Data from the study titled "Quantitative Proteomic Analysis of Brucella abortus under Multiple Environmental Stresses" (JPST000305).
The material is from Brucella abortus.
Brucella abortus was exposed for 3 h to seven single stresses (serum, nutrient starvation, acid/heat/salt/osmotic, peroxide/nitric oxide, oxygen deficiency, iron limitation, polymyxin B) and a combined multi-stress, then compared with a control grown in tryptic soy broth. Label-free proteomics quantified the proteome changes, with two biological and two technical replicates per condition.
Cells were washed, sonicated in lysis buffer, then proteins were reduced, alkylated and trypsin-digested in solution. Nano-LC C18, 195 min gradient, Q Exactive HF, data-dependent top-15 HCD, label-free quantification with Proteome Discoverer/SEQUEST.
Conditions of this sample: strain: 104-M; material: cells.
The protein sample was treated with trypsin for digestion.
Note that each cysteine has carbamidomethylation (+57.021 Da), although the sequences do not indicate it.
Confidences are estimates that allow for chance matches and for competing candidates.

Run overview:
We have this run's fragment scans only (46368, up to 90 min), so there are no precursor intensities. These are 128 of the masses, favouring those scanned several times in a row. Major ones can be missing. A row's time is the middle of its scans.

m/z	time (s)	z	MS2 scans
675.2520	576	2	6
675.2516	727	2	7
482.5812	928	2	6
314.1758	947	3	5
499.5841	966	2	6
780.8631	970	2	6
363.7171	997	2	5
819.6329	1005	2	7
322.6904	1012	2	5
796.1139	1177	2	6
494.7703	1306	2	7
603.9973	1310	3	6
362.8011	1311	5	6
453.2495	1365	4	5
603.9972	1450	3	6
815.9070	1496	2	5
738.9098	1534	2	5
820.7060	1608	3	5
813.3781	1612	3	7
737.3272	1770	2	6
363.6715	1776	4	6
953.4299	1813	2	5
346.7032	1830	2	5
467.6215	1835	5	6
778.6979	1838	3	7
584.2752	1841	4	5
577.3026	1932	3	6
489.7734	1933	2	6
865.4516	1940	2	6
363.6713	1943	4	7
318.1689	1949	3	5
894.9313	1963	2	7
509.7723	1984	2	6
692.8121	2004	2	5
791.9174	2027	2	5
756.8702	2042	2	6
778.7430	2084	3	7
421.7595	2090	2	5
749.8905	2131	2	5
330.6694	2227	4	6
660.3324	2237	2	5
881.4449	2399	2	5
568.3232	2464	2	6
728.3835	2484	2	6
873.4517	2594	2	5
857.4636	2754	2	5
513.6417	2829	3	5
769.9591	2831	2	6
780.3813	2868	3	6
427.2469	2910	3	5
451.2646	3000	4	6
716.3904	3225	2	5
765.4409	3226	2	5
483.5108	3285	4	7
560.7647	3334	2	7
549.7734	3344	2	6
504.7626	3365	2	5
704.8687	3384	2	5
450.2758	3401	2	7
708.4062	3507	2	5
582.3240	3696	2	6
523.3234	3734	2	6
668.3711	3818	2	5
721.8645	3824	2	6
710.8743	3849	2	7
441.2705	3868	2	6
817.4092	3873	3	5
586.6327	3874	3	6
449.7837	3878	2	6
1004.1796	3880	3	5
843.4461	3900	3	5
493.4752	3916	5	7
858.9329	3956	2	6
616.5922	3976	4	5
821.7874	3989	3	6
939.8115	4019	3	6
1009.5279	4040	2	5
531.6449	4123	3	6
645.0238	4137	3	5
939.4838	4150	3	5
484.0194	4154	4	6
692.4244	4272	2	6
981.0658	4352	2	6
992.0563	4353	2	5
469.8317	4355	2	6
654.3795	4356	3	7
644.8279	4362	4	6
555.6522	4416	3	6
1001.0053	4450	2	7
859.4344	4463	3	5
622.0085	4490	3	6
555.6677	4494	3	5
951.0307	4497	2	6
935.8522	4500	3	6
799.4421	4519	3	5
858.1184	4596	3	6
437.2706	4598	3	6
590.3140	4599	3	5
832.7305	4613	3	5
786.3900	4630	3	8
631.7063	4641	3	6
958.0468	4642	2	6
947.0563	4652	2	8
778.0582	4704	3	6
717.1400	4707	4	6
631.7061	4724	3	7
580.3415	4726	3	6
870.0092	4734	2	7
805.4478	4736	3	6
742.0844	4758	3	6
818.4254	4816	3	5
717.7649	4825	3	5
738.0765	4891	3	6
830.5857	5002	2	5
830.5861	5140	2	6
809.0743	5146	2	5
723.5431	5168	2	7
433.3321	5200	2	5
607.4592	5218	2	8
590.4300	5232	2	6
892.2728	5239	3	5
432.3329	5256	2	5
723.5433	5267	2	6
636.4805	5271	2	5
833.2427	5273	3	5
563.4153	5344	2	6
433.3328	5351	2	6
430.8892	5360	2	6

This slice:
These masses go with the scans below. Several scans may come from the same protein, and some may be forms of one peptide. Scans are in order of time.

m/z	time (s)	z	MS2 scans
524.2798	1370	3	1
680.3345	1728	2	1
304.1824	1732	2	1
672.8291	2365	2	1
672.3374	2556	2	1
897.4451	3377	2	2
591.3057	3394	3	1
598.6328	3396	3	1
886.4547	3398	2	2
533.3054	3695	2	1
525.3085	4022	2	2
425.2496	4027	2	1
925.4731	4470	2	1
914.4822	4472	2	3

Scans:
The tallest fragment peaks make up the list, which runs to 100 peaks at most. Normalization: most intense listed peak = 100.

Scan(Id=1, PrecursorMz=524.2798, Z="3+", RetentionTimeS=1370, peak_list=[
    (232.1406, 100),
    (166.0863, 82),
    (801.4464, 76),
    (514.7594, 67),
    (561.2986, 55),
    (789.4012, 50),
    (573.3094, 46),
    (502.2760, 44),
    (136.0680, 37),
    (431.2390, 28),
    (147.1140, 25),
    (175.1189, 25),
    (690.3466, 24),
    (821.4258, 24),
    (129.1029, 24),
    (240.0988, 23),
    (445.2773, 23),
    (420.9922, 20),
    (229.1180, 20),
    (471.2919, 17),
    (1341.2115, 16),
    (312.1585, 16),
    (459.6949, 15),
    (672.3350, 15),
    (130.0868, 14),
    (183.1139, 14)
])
Peak assignments: none made
Candidate peptides: not identified

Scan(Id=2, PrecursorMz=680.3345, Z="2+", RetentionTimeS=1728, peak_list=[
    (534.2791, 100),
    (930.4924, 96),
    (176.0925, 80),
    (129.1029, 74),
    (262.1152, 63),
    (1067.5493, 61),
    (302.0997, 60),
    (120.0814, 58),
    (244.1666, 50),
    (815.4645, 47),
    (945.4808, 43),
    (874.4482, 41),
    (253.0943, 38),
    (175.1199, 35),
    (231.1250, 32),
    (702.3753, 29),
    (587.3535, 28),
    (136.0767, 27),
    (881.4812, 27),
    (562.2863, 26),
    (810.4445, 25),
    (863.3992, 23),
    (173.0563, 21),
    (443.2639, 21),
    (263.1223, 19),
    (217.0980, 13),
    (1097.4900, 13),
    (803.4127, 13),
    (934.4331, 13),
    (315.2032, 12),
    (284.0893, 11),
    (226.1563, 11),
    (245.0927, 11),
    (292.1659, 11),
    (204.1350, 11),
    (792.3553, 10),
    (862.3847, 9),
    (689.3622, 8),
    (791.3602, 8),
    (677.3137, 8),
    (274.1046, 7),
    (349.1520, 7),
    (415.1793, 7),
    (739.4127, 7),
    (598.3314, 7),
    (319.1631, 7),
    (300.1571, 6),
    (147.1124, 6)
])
Peak assignments: y1 (147.1124), y2 (244.1666), y3 (315.2032), y5 (443.2639), y7 (689.3622), y8 (803.4127), y9 (874.4482), y10 (945.4808), b2 (173.0563), b3 (302.0997), b4 (415.1793), y1-18 (129.1029), y2-18 (226.1563), y8-64 (739.4127), y9-64 (810.4445), y10-64 (881.4812), b3-18 (284.0893), a3 (274.1046), int GEL (300.1571)
Candidate peptides:
  DGELAANM(ox)VGAAPK	confident, 99%

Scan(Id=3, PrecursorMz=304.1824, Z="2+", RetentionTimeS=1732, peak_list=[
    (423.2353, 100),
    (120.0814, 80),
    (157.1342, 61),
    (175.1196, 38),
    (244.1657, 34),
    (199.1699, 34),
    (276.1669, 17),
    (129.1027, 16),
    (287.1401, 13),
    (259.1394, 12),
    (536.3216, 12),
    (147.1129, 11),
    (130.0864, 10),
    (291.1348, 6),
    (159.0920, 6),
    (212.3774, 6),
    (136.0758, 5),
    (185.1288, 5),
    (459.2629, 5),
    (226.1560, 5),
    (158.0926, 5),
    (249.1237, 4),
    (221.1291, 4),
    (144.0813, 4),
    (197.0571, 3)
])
Peak assignments: none made
Candidate peptides: no confident match

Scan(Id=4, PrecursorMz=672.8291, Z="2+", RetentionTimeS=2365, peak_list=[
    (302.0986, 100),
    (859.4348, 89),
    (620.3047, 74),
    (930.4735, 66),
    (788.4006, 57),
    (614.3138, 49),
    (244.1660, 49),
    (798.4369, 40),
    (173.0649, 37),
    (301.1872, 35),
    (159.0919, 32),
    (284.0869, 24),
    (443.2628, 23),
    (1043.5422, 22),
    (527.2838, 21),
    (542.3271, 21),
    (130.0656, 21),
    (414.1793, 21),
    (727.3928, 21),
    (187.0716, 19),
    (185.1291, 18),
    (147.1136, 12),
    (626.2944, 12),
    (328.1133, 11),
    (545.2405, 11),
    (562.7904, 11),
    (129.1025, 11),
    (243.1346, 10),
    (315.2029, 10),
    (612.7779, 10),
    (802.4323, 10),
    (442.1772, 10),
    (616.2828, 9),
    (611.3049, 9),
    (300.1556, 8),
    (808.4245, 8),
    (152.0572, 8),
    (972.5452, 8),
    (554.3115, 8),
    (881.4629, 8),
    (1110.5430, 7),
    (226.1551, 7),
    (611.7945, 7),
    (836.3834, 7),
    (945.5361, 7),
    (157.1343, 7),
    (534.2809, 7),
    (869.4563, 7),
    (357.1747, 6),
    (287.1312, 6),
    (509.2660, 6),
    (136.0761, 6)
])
Relative to scan 2, the neutral mass is about 15.01 Da lighter. Shared peaks include that scan's b3, y1, y2, y3 and y5. Shifted by that mass: that scan's y8 to 788.4006, y9 to 859.4348, y10 to 930.4735.
Peak assignments: y1 (147.1136), y2 (244.1660), y3 (315.2029), y5 (443.2628), y6 (542.3271), y8 (788.4006), y9 (859.4348), y10 (930.4735), b3 (302.0986), y1-18 (129.1025), y2-18 (226.1551), b3-18 (284.0869), int LA-28 (157.1343), int LA (185.1291), int GE (187.0716), int EL (243.1346), int GEL (300.1556)
Candidate peptides:
  DGELAAN(deam)MVGAAPK	fairly confident, 95%

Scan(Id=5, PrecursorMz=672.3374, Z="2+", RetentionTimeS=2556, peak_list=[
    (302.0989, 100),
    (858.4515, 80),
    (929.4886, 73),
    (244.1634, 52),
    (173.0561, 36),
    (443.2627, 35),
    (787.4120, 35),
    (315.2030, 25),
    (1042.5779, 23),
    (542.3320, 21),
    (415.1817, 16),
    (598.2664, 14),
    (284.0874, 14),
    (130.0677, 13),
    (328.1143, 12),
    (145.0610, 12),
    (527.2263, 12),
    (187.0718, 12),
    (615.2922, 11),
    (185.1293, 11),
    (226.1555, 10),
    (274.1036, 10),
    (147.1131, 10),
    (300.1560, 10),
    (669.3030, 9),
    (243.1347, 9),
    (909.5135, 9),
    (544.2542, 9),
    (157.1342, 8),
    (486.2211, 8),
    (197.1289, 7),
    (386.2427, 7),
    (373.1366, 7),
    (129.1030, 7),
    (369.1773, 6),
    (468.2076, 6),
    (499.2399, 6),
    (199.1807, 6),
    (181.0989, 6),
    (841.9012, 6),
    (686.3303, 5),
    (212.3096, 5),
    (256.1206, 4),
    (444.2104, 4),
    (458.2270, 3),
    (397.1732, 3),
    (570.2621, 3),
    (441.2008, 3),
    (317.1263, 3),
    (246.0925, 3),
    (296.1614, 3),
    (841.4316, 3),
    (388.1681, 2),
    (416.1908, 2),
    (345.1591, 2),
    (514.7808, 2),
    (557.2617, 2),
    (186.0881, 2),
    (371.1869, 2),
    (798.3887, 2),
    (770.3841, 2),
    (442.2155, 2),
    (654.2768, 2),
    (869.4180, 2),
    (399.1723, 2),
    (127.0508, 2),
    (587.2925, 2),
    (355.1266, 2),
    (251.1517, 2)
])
Compared with scan 4, the neutral mass is about 0.98 Da lighter. Recurring here: that scan's b3, y1, y2, y3, y5 and y6. Moved by the same mass: scan 4's y8 to 787.4120, y9 to 858.4515, y10 to 929.4886.
Peak assignments: y1 (147.1131), y2 (244.1634), y3 (315.2030), y4 (386.2427), y5 (443.2627), y6 (542.3320), y8 (787.4120), y9 (858.4515), y10 (929.4886), y11 (1042.5779), b2 (173.0561), b3 (302.0989), b4 (415.1817), b5 (486.2211), b6 (557.2617), y1-18 (129.1030), y2-18 (226.1555), y8-17 (770.3841), y9-17 (841.4316), b3-18 (284.0874), b4-18 (397.1732), b5-18 (468.2076), b7-17 (654.2768), a2 (145.0610), a3 (274.1036), a5 (458.2270), int LA-28 (157.1342), int LA (185.1293), int AN (186.0881), int GE (187.0718), int EL (243.1347), int NM (246.0925), int GEL (300.1560), int ANM (317.1263), int NMV (345.1591), int AANM (388.1681)
Candidate peptides:
  DGELAANMVGAAPK	confident, 99%

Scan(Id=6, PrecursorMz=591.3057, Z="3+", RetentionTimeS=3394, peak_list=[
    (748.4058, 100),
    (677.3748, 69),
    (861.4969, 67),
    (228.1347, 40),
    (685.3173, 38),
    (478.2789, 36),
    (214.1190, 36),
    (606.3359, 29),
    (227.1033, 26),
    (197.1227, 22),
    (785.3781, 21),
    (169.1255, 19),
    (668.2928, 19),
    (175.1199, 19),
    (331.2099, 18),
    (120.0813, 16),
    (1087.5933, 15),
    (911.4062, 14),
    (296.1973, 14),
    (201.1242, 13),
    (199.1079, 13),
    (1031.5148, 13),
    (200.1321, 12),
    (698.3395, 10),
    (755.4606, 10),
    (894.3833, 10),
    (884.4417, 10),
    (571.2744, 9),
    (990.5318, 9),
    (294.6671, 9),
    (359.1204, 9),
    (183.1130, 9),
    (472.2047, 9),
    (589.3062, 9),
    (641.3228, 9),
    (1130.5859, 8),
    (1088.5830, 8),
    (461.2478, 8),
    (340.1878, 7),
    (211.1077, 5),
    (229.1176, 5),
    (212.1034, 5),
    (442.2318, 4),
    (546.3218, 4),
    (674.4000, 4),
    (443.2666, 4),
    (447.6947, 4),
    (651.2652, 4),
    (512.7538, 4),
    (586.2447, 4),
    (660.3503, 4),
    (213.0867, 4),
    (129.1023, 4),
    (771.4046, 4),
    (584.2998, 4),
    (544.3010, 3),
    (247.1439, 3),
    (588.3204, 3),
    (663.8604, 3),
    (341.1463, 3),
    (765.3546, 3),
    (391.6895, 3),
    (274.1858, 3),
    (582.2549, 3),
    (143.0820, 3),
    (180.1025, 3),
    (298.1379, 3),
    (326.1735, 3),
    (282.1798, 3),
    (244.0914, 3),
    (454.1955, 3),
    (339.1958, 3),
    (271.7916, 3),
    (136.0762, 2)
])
Peak assignments: y1 (175.1199), y2 (274.1858), y3 (331.2099), y4 (478.2789), y5 (606.3359), y6 (677.3748), y6^2 (339.1958), y7 (748.4058), y8 (861.4969), y9 (990.5318), y10 (1087.5933), y10^2 (544.3010), b2 (214.1190), b4 (442.2318), b5 (571.2744), b6 (685.3173), b8 (911.4062), y4-17 (461.2478), y5-17 (589.3062), y6-17 (660.3503), b6-17 (668.2928), b8-17 (894.3833), int AA (143.0820), int PE-28 (199.1079), int ID-28 (201.1242), int NP (212.1034), int PE (227.1033), int NI (228.1347), int ID (229.1176), int EN (244.0914), int PEL (340.1878), int ENP (341.1463), int DEN (359.1204), int NIDE (472.2047), imm. F (120.0813)
Candidate peptides:
  VNIDENPELAAQFGVR	confident, 99%

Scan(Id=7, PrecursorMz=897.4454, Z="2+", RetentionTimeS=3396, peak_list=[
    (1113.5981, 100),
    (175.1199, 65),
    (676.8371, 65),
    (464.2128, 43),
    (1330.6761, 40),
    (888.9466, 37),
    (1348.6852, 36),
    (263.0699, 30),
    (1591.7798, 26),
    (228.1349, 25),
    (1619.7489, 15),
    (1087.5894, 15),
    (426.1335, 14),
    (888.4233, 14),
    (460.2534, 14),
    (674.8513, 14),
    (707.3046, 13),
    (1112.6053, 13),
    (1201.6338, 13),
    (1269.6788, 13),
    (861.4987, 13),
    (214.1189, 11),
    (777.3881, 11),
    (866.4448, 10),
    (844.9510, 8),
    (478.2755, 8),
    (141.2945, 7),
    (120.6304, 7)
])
Peak assignments: y1 (175.1199), y4 (478.2755), y8 (861.4987), y10 (1087.5894), y11 (1201.6338), y12 (1330.6761), b2 (214.1189), b4 (464.2128), b6 (707.3046), b15 (1619.7489), a15 (1591.7798), precursor-18^2 (888.4233), precursor-17^2 (888.9466), int NI (228.1349)
Candidate peptides:
  VNIDENPELAAQFGVR, carrying a sodium ion in place of a proton (+21.982 Da) at an undetermined site	tentative, 40%

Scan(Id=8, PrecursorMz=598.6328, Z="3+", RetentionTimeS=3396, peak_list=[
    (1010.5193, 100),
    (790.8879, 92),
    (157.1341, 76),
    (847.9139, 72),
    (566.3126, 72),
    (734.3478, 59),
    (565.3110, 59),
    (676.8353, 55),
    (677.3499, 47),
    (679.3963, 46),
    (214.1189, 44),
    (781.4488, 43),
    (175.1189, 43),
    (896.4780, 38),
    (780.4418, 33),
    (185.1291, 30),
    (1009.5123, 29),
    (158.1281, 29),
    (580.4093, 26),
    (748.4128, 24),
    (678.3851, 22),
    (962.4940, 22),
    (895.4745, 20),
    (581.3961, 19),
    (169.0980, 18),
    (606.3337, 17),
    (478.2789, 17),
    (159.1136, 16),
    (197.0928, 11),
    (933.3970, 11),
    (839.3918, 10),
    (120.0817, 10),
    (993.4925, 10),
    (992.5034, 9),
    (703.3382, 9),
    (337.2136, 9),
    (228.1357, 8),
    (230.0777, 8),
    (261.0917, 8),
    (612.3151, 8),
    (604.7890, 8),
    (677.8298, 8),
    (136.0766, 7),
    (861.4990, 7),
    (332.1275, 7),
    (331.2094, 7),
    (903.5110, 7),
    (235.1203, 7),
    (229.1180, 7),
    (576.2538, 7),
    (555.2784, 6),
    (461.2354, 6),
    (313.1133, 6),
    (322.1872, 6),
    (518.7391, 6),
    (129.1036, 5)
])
Compared with scan 6, the neutral mass is about 21.98 Da heavier. Shared peaks include that scan's b2, y1, y3, y4, y5, y7 and y8. Shifted by that mass: scan 6's b8 to 933.3970.
Peak assignments: y1 (175.1189), y3 (331.2094), y4 (478.2789), y5 (606.3337), y7 (748.4128), y8 (861.4990), y11^2 (612.3151), y12^2 (676.8353), y13^2 (734.3478), y14^2 (790.8879), y15^2 (847.9139), b2 (214.1189), b8 (933.3970), y15-17^2 (839.3918), b2-17 (197.0928), imm. F (120.0817)
Candidate peptides:
  VNIDENPELAAQFGVR and a sodium ion in place of a proton (+21.982 Da), position not fixed by the fragments	fairly confident, 90%

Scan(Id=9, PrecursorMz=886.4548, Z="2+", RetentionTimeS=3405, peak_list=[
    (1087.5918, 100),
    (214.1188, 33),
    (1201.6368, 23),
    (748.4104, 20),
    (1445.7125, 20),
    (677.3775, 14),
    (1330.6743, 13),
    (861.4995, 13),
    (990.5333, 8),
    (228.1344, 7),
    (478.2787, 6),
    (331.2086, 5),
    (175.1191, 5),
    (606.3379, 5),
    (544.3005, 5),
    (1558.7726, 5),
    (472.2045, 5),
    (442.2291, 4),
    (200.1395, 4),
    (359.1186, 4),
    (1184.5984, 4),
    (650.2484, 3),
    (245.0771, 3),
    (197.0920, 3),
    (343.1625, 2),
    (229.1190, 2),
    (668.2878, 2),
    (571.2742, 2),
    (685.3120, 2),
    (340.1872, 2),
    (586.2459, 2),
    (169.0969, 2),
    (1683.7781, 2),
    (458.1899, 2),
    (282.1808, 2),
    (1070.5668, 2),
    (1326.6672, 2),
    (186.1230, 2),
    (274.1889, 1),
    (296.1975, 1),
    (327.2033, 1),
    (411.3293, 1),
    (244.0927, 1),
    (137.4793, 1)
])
The same neutral mass as scan 6, at another charge and at about the same time. Shared peaks include that scan's y4, y5, y6, y7, y8, y9, y10 and y10^2.
Peak assignments: y1 (175.1191), y2 (274.1889), y3 (331.2086), y4 (478.2787), y5 (606.3379), y6 (677.3775), y7 (748.4104), y8 (861.4995), y9 (990.5333), y10 (1087.5918), y10^2 (544.3005), y11 (1201.6368), y12 (1330.6743), y13 (1445.7125), y14 (1558.7726), b2 (214.1188), b3 (327.2033), b4 (442.2291), b5 (571.2742), b6 (685.3120), y10-17 (1070.5668), y11-17 (1184.5984), b2-17 (197.0920), b6-17 (668.2878), a2 (186.1230), int NI-28 (200.1395), int NI (228.1344), int ID (229.1190), int EN (244.0927), int DE (245.0771), int PEL (340.1872), int NID (343.1625), int DEN (359.1186), int NIDE (472.2045)
Candidate peptides:
  VNIDENPELAAQFGVR	confident, 99%

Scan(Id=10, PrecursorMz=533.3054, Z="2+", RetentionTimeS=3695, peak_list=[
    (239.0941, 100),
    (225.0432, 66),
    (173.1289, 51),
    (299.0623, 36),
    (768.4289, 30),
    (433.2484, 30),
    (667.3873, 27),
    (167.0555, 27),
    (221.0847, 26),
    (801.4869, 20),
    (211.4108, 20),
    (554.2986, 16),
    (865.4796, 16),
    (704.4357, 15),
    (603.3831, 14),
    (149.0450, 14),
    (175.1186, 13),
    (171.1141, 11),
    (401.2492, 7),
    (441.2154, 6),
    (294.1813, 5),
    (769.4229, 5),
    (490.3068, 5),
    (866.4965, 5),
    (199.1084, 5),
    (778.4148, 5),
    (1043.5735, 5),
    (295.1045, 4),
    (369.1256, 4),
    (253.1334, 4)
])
Peak assignments: y2 (294.1813), y3 (441.2154), y4 (554.2986), y5 (667.3873), y6 (768.4289), y7 (865.4796), y7^2 (433.2484), y5-64 (603.3831), y6-64 (704.4357), y7-64 (801.4869), y7-64^2 (401.2492), a2 (173.1289)
Candidate peptides:
  SIPTLLM(ox)FK	confident, 99%

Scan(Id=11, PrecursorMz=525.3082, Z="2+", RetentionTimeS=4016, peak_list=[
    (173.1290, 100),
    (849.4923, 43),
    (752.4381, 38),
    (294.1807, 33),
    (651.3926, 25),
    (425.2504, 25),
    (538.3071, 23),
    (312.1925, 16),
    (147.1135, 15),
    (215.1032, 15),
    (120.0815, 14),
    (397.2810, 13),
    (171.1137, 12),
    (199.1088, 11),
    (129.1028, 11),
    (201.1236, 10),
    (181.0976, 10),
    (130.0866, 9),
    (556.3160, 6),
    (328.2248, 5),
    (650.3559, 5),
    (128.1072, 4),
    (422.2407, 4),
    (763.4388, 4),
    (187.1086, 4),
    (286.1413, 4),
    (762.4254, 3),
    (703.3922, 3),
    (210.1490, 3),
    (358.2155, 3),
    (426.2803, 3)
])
Compared with scan 10, this peptide measures about 15.99 Da lighter. Recurring here: scan 10's y2. Shifted by that mass, divided by the ion's charge: that scan's y4 to 538.3071, y5 to 651.3926, y6 to 752.4381, y7 to 849.4923, y7^2 to 425.2504.
Peak assignments: y1 (147.1135), y2 (294.1807), y4 (538.3071), y5 (651.3926), y6 (752.4381), y7 (849.4923), y7^2 (425.2504), b2 (201.1236), y1-18 (129.1028), y1-17 (130.0866), a2 (173.1290), int PT-28 (171.1137), int PT-18 (181.0976), int PT (199.1088), int IPT (312.1925), int TLL (328.2248), int LLM (358.2155), int PTLLM (556.3160), imm. F (120.0815)
Candidate peptides:
  SIPTLLMFK	confident, 99%

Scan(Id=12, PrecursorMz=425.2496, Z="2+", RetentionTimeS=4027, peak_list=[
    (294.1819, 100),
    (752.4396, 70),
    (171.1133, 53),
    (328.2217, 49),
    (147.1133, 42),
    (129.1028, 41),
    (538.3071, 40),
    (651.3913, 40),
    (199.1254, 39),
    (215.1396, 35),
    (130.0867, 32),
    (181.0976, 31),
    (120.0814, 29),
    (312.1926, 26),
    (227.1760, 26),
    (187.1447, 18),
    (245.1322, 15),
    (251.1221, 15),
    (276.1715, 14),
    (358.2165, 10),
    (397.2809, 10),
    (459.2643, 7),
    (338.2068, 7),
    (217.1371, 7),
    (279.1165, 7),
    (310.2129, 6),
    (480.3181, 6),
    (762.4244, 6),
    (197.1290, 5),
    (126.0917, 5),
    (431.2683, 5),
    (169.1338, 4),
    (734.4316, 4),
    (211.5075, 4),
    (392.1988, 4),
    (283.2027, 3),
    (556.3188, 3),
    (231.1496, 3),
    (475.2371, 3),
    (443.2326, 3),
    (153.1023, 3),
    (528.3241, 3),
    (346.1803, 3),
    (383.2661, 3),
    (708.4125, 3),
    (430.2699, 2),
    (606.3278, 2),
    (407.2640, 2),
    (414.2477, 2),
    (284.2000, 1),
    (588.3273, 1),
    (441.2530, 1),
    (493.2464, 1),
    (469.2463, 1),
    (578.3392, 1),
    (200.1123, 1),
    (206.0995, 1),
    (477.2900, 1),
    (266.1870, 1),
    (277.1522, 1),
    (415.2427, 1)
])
Relative to scan 11, the neutral mass is about 200.12 Da lighter. Shared peaks include that scan's y1, y2, y4, y5 and y6.
Peak assignments: y1 (147.1133), y2 (294.1819), y4 (538.3071), y5 (651.3913), y6 (752.4396), b3 (312.1926), b5 (556.3188), y1-18 (129.1028), y1-17 (130.0867), y2-18 (276.1715), y2-17 (277.1522), y6-18 (734.4316), b2-18 (181.0976), b4-18 (407.2640), a2 (171.1133), a3 (284.2000), a5 (528.3241), int TL-28 (187.1447), int TL-18 (197.1290), int TL (215.1396), int LM-28 (217.1371), int LL (227.1760), int LM (245.1322), int MF-28 (251.1221), int MF (279.1165), int TLL-18 (310.2129), int TLL (328.2217), int LLM (358.2165), int LMF (392.1988), int TLLM (459.2643), imm. F (120.0814)
Candidate peptides:
  PTLLMFK	fairly confident, 95%

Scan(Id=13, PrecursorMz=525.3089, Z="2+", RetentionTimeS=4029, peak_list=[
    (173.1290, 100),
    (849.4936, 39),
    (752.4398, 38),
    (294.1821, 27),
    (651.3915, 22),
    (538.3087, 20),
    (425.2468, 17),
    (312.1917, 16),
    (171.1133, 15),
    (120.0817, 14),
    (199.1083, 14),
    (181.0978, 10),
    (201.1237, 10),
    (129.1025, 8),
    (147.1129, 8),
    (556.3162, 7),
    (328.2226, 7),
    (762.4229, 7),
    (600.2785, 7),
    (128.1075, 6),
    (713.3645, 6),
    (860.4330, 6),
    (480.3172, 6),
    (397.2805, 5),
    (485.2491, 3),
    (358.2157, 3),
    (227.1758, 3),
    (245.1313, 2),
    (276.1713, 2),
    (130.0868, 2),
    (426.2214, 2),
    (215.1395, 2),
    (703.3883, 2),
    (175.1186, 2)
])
The same precursor as scan 11 and at about the same time. Shared peaks include scan 11's b2, y1, y2, y4, y5, y6, y7 and y7^2.
Peak assignments: y1 (147.1129), y2 (294.1821), y4 (538.3087), y5 (651.3915), y6 (752.4398), y7 (849.4936), y7^2 (425.2468), b2 (201.1237), y1-18 (129.1025), y1-17 (130.0868), y2-18 (276.1713), a2 (173.1290), int PT-28 (171.1133), int PT-18 (181.0978), int PT (199.1083), int TL (215.1395), int LL (227.1758), int LM (245.1313), int IPT (312.1917), int TLL (328.2226), int LLM (358.2157), int PTLLM (556.3162), int PTLLMF (703.3883), imm. F (120.0817)
Candidate peptides:
  SIPTLLMFK	confident, 99%
Probably mixed in: STFLDYFR [z=2] - y1 (175.1186), y3 (485.2491), y4 (600.2785), y5 (713.3645), y6 (860.4330)

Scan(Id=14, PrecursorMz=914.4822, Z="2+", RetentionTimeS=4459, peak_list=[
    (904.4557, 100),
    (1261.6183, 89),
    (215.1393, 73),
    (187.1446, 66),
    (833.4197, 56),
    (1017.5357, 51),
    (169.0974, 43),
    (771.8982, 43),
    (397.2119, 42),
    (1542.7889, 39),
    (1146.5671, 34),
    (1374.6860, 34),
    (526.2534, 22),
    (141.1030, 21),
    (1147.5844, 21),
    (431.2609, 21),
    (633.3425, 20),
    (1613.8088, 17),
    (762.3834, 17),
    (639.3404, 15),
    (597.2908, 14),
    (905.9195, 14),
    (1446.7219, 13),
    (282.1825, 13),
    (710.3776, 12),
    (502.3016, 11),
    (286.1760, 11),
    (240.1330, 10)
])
Peak assignments: y4 (431.2609), y5 (502.3016), y6 (633.3425), y7 (762.3834), y8 (833.4197), y9 (904.4557), y10 (1017.5357), y11 (1146.5671), y12 (1261.6183), y13 (1374.6860), y15 (1542.7889), y15^2 (771.8982), y16 (1613.8088), b2 (215.1393), b3 (286.1760), a2 (187.1446), int AP-28 (141.1030), int AP (169.0974), int APA (240.1330), int IAP (282.1825), int PALD (397.2119), int PALDE (526.2534)
Candidate peptides:
  TIAPALDEIAAEMAGQVK	confident, 99%

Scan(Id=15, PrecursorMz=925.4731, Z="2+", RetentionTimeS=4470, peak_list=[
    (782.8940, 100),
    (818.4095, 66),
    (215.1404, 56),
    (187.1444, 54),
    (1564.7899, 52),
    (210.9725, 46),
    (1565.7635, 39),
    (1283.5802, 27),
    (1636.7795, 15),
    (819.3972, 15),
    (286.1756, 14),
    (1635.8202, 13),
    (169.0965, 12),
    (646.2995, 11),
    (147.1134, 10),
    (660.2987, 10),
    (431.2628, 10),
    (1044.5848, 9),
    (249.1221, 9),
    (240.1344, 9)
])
Peak assignments: y1 (147.1134), y4 (431.2628), y12 (1283.5802), y15 (1564.7899), y15^2 (782.8940), y16 (1635.8202), y16^2 (818.4095), b2 (215.1404), b3 (286.1756), a2 (187.1444), int AP (169.0965), int APA (240.1344)
Candidate peptides:
  TIAPALDEIAAEMAGQVK with a sodium ion in place of a proton (+21.982 Da); the site is not settled	tentative, 40%

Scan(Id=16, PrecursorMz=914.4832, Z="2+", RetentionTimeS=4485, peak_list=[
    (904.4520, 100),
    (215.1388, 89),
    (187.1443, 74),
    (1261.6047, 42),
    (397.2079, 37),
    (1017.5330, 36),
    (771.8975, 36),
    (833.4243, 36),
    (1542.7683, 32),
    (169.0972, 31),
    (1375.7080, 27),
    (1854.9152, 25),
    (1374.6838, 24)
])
The same precursor as scan 14 and at about the same time. The peaks in common include scan 14's b2, y8, y9, y10, y12, y13, y15 and y15^2.
Peak assignments: y8 (833.4243), y9 (904.4520), y10 (1017.5330), y12 (1261.6047), y13 (1374.6838), y15 (1542.7683), y15^2 (771.8975), b2 (215.1388), a2 (187.1443), int AP (169.0972), int PALD (397.2079)
Candidate peptides:
  TIAPALDEIAAEMAGQVK	fairly confident, 90%

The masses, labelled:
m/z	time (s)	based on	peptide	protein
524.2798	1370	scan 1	unassigned	-
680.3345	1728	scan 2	DGELAANM(ox)VGAAPK	trx-1
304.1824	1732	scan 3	unassigned	-
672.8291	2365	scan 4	DGELAAN(deam)MVGAAPK	trx-1
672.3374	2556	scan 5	DGELAANMVGAAPK	trx-1
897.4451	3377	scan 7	VNIDENPELAAQFGVR with a sodium ion in place of a proton (+21.982 Da) (unlocalised) (only a guess)	trx-1, if the peptide is right
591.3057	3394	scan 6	VNIDENPELAAQFGVR	trx-1
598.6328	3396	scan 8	VNIDENPELAAQFGVR plus a sodium ion in place of a proton (+21.982 Da), site not determined	trx-1
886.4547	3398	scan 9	VNIDENPELAAQFGVR	trx-1
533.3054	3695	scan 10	SIPTLLM(ox)FK	trx-1
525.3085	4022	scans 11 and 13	SIPTLLMFK	trx-1
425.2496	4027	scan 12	PTLLMFK	trx-1
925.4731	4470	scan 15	TIAPALDEIAAEMAGQVK, carrying a sodium ion in place of a proton (+21.982 Da) at an undetermined site (only a guess)	trx-1, if the peptide is right
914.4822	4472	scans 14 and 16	TIAPALDEIAAEMAGQVK	trx-1

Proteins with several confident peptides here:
- Scans 2, 4, 5, 6, 8, 9, 10, 11, 12, 13, 14 and 16: 5 peptides of Thioredoxin (trx-1, Q57AF5). These scans cover residues 36-53 and 57-95 of its 107 residues. Scans 7 and 15 may belong here too.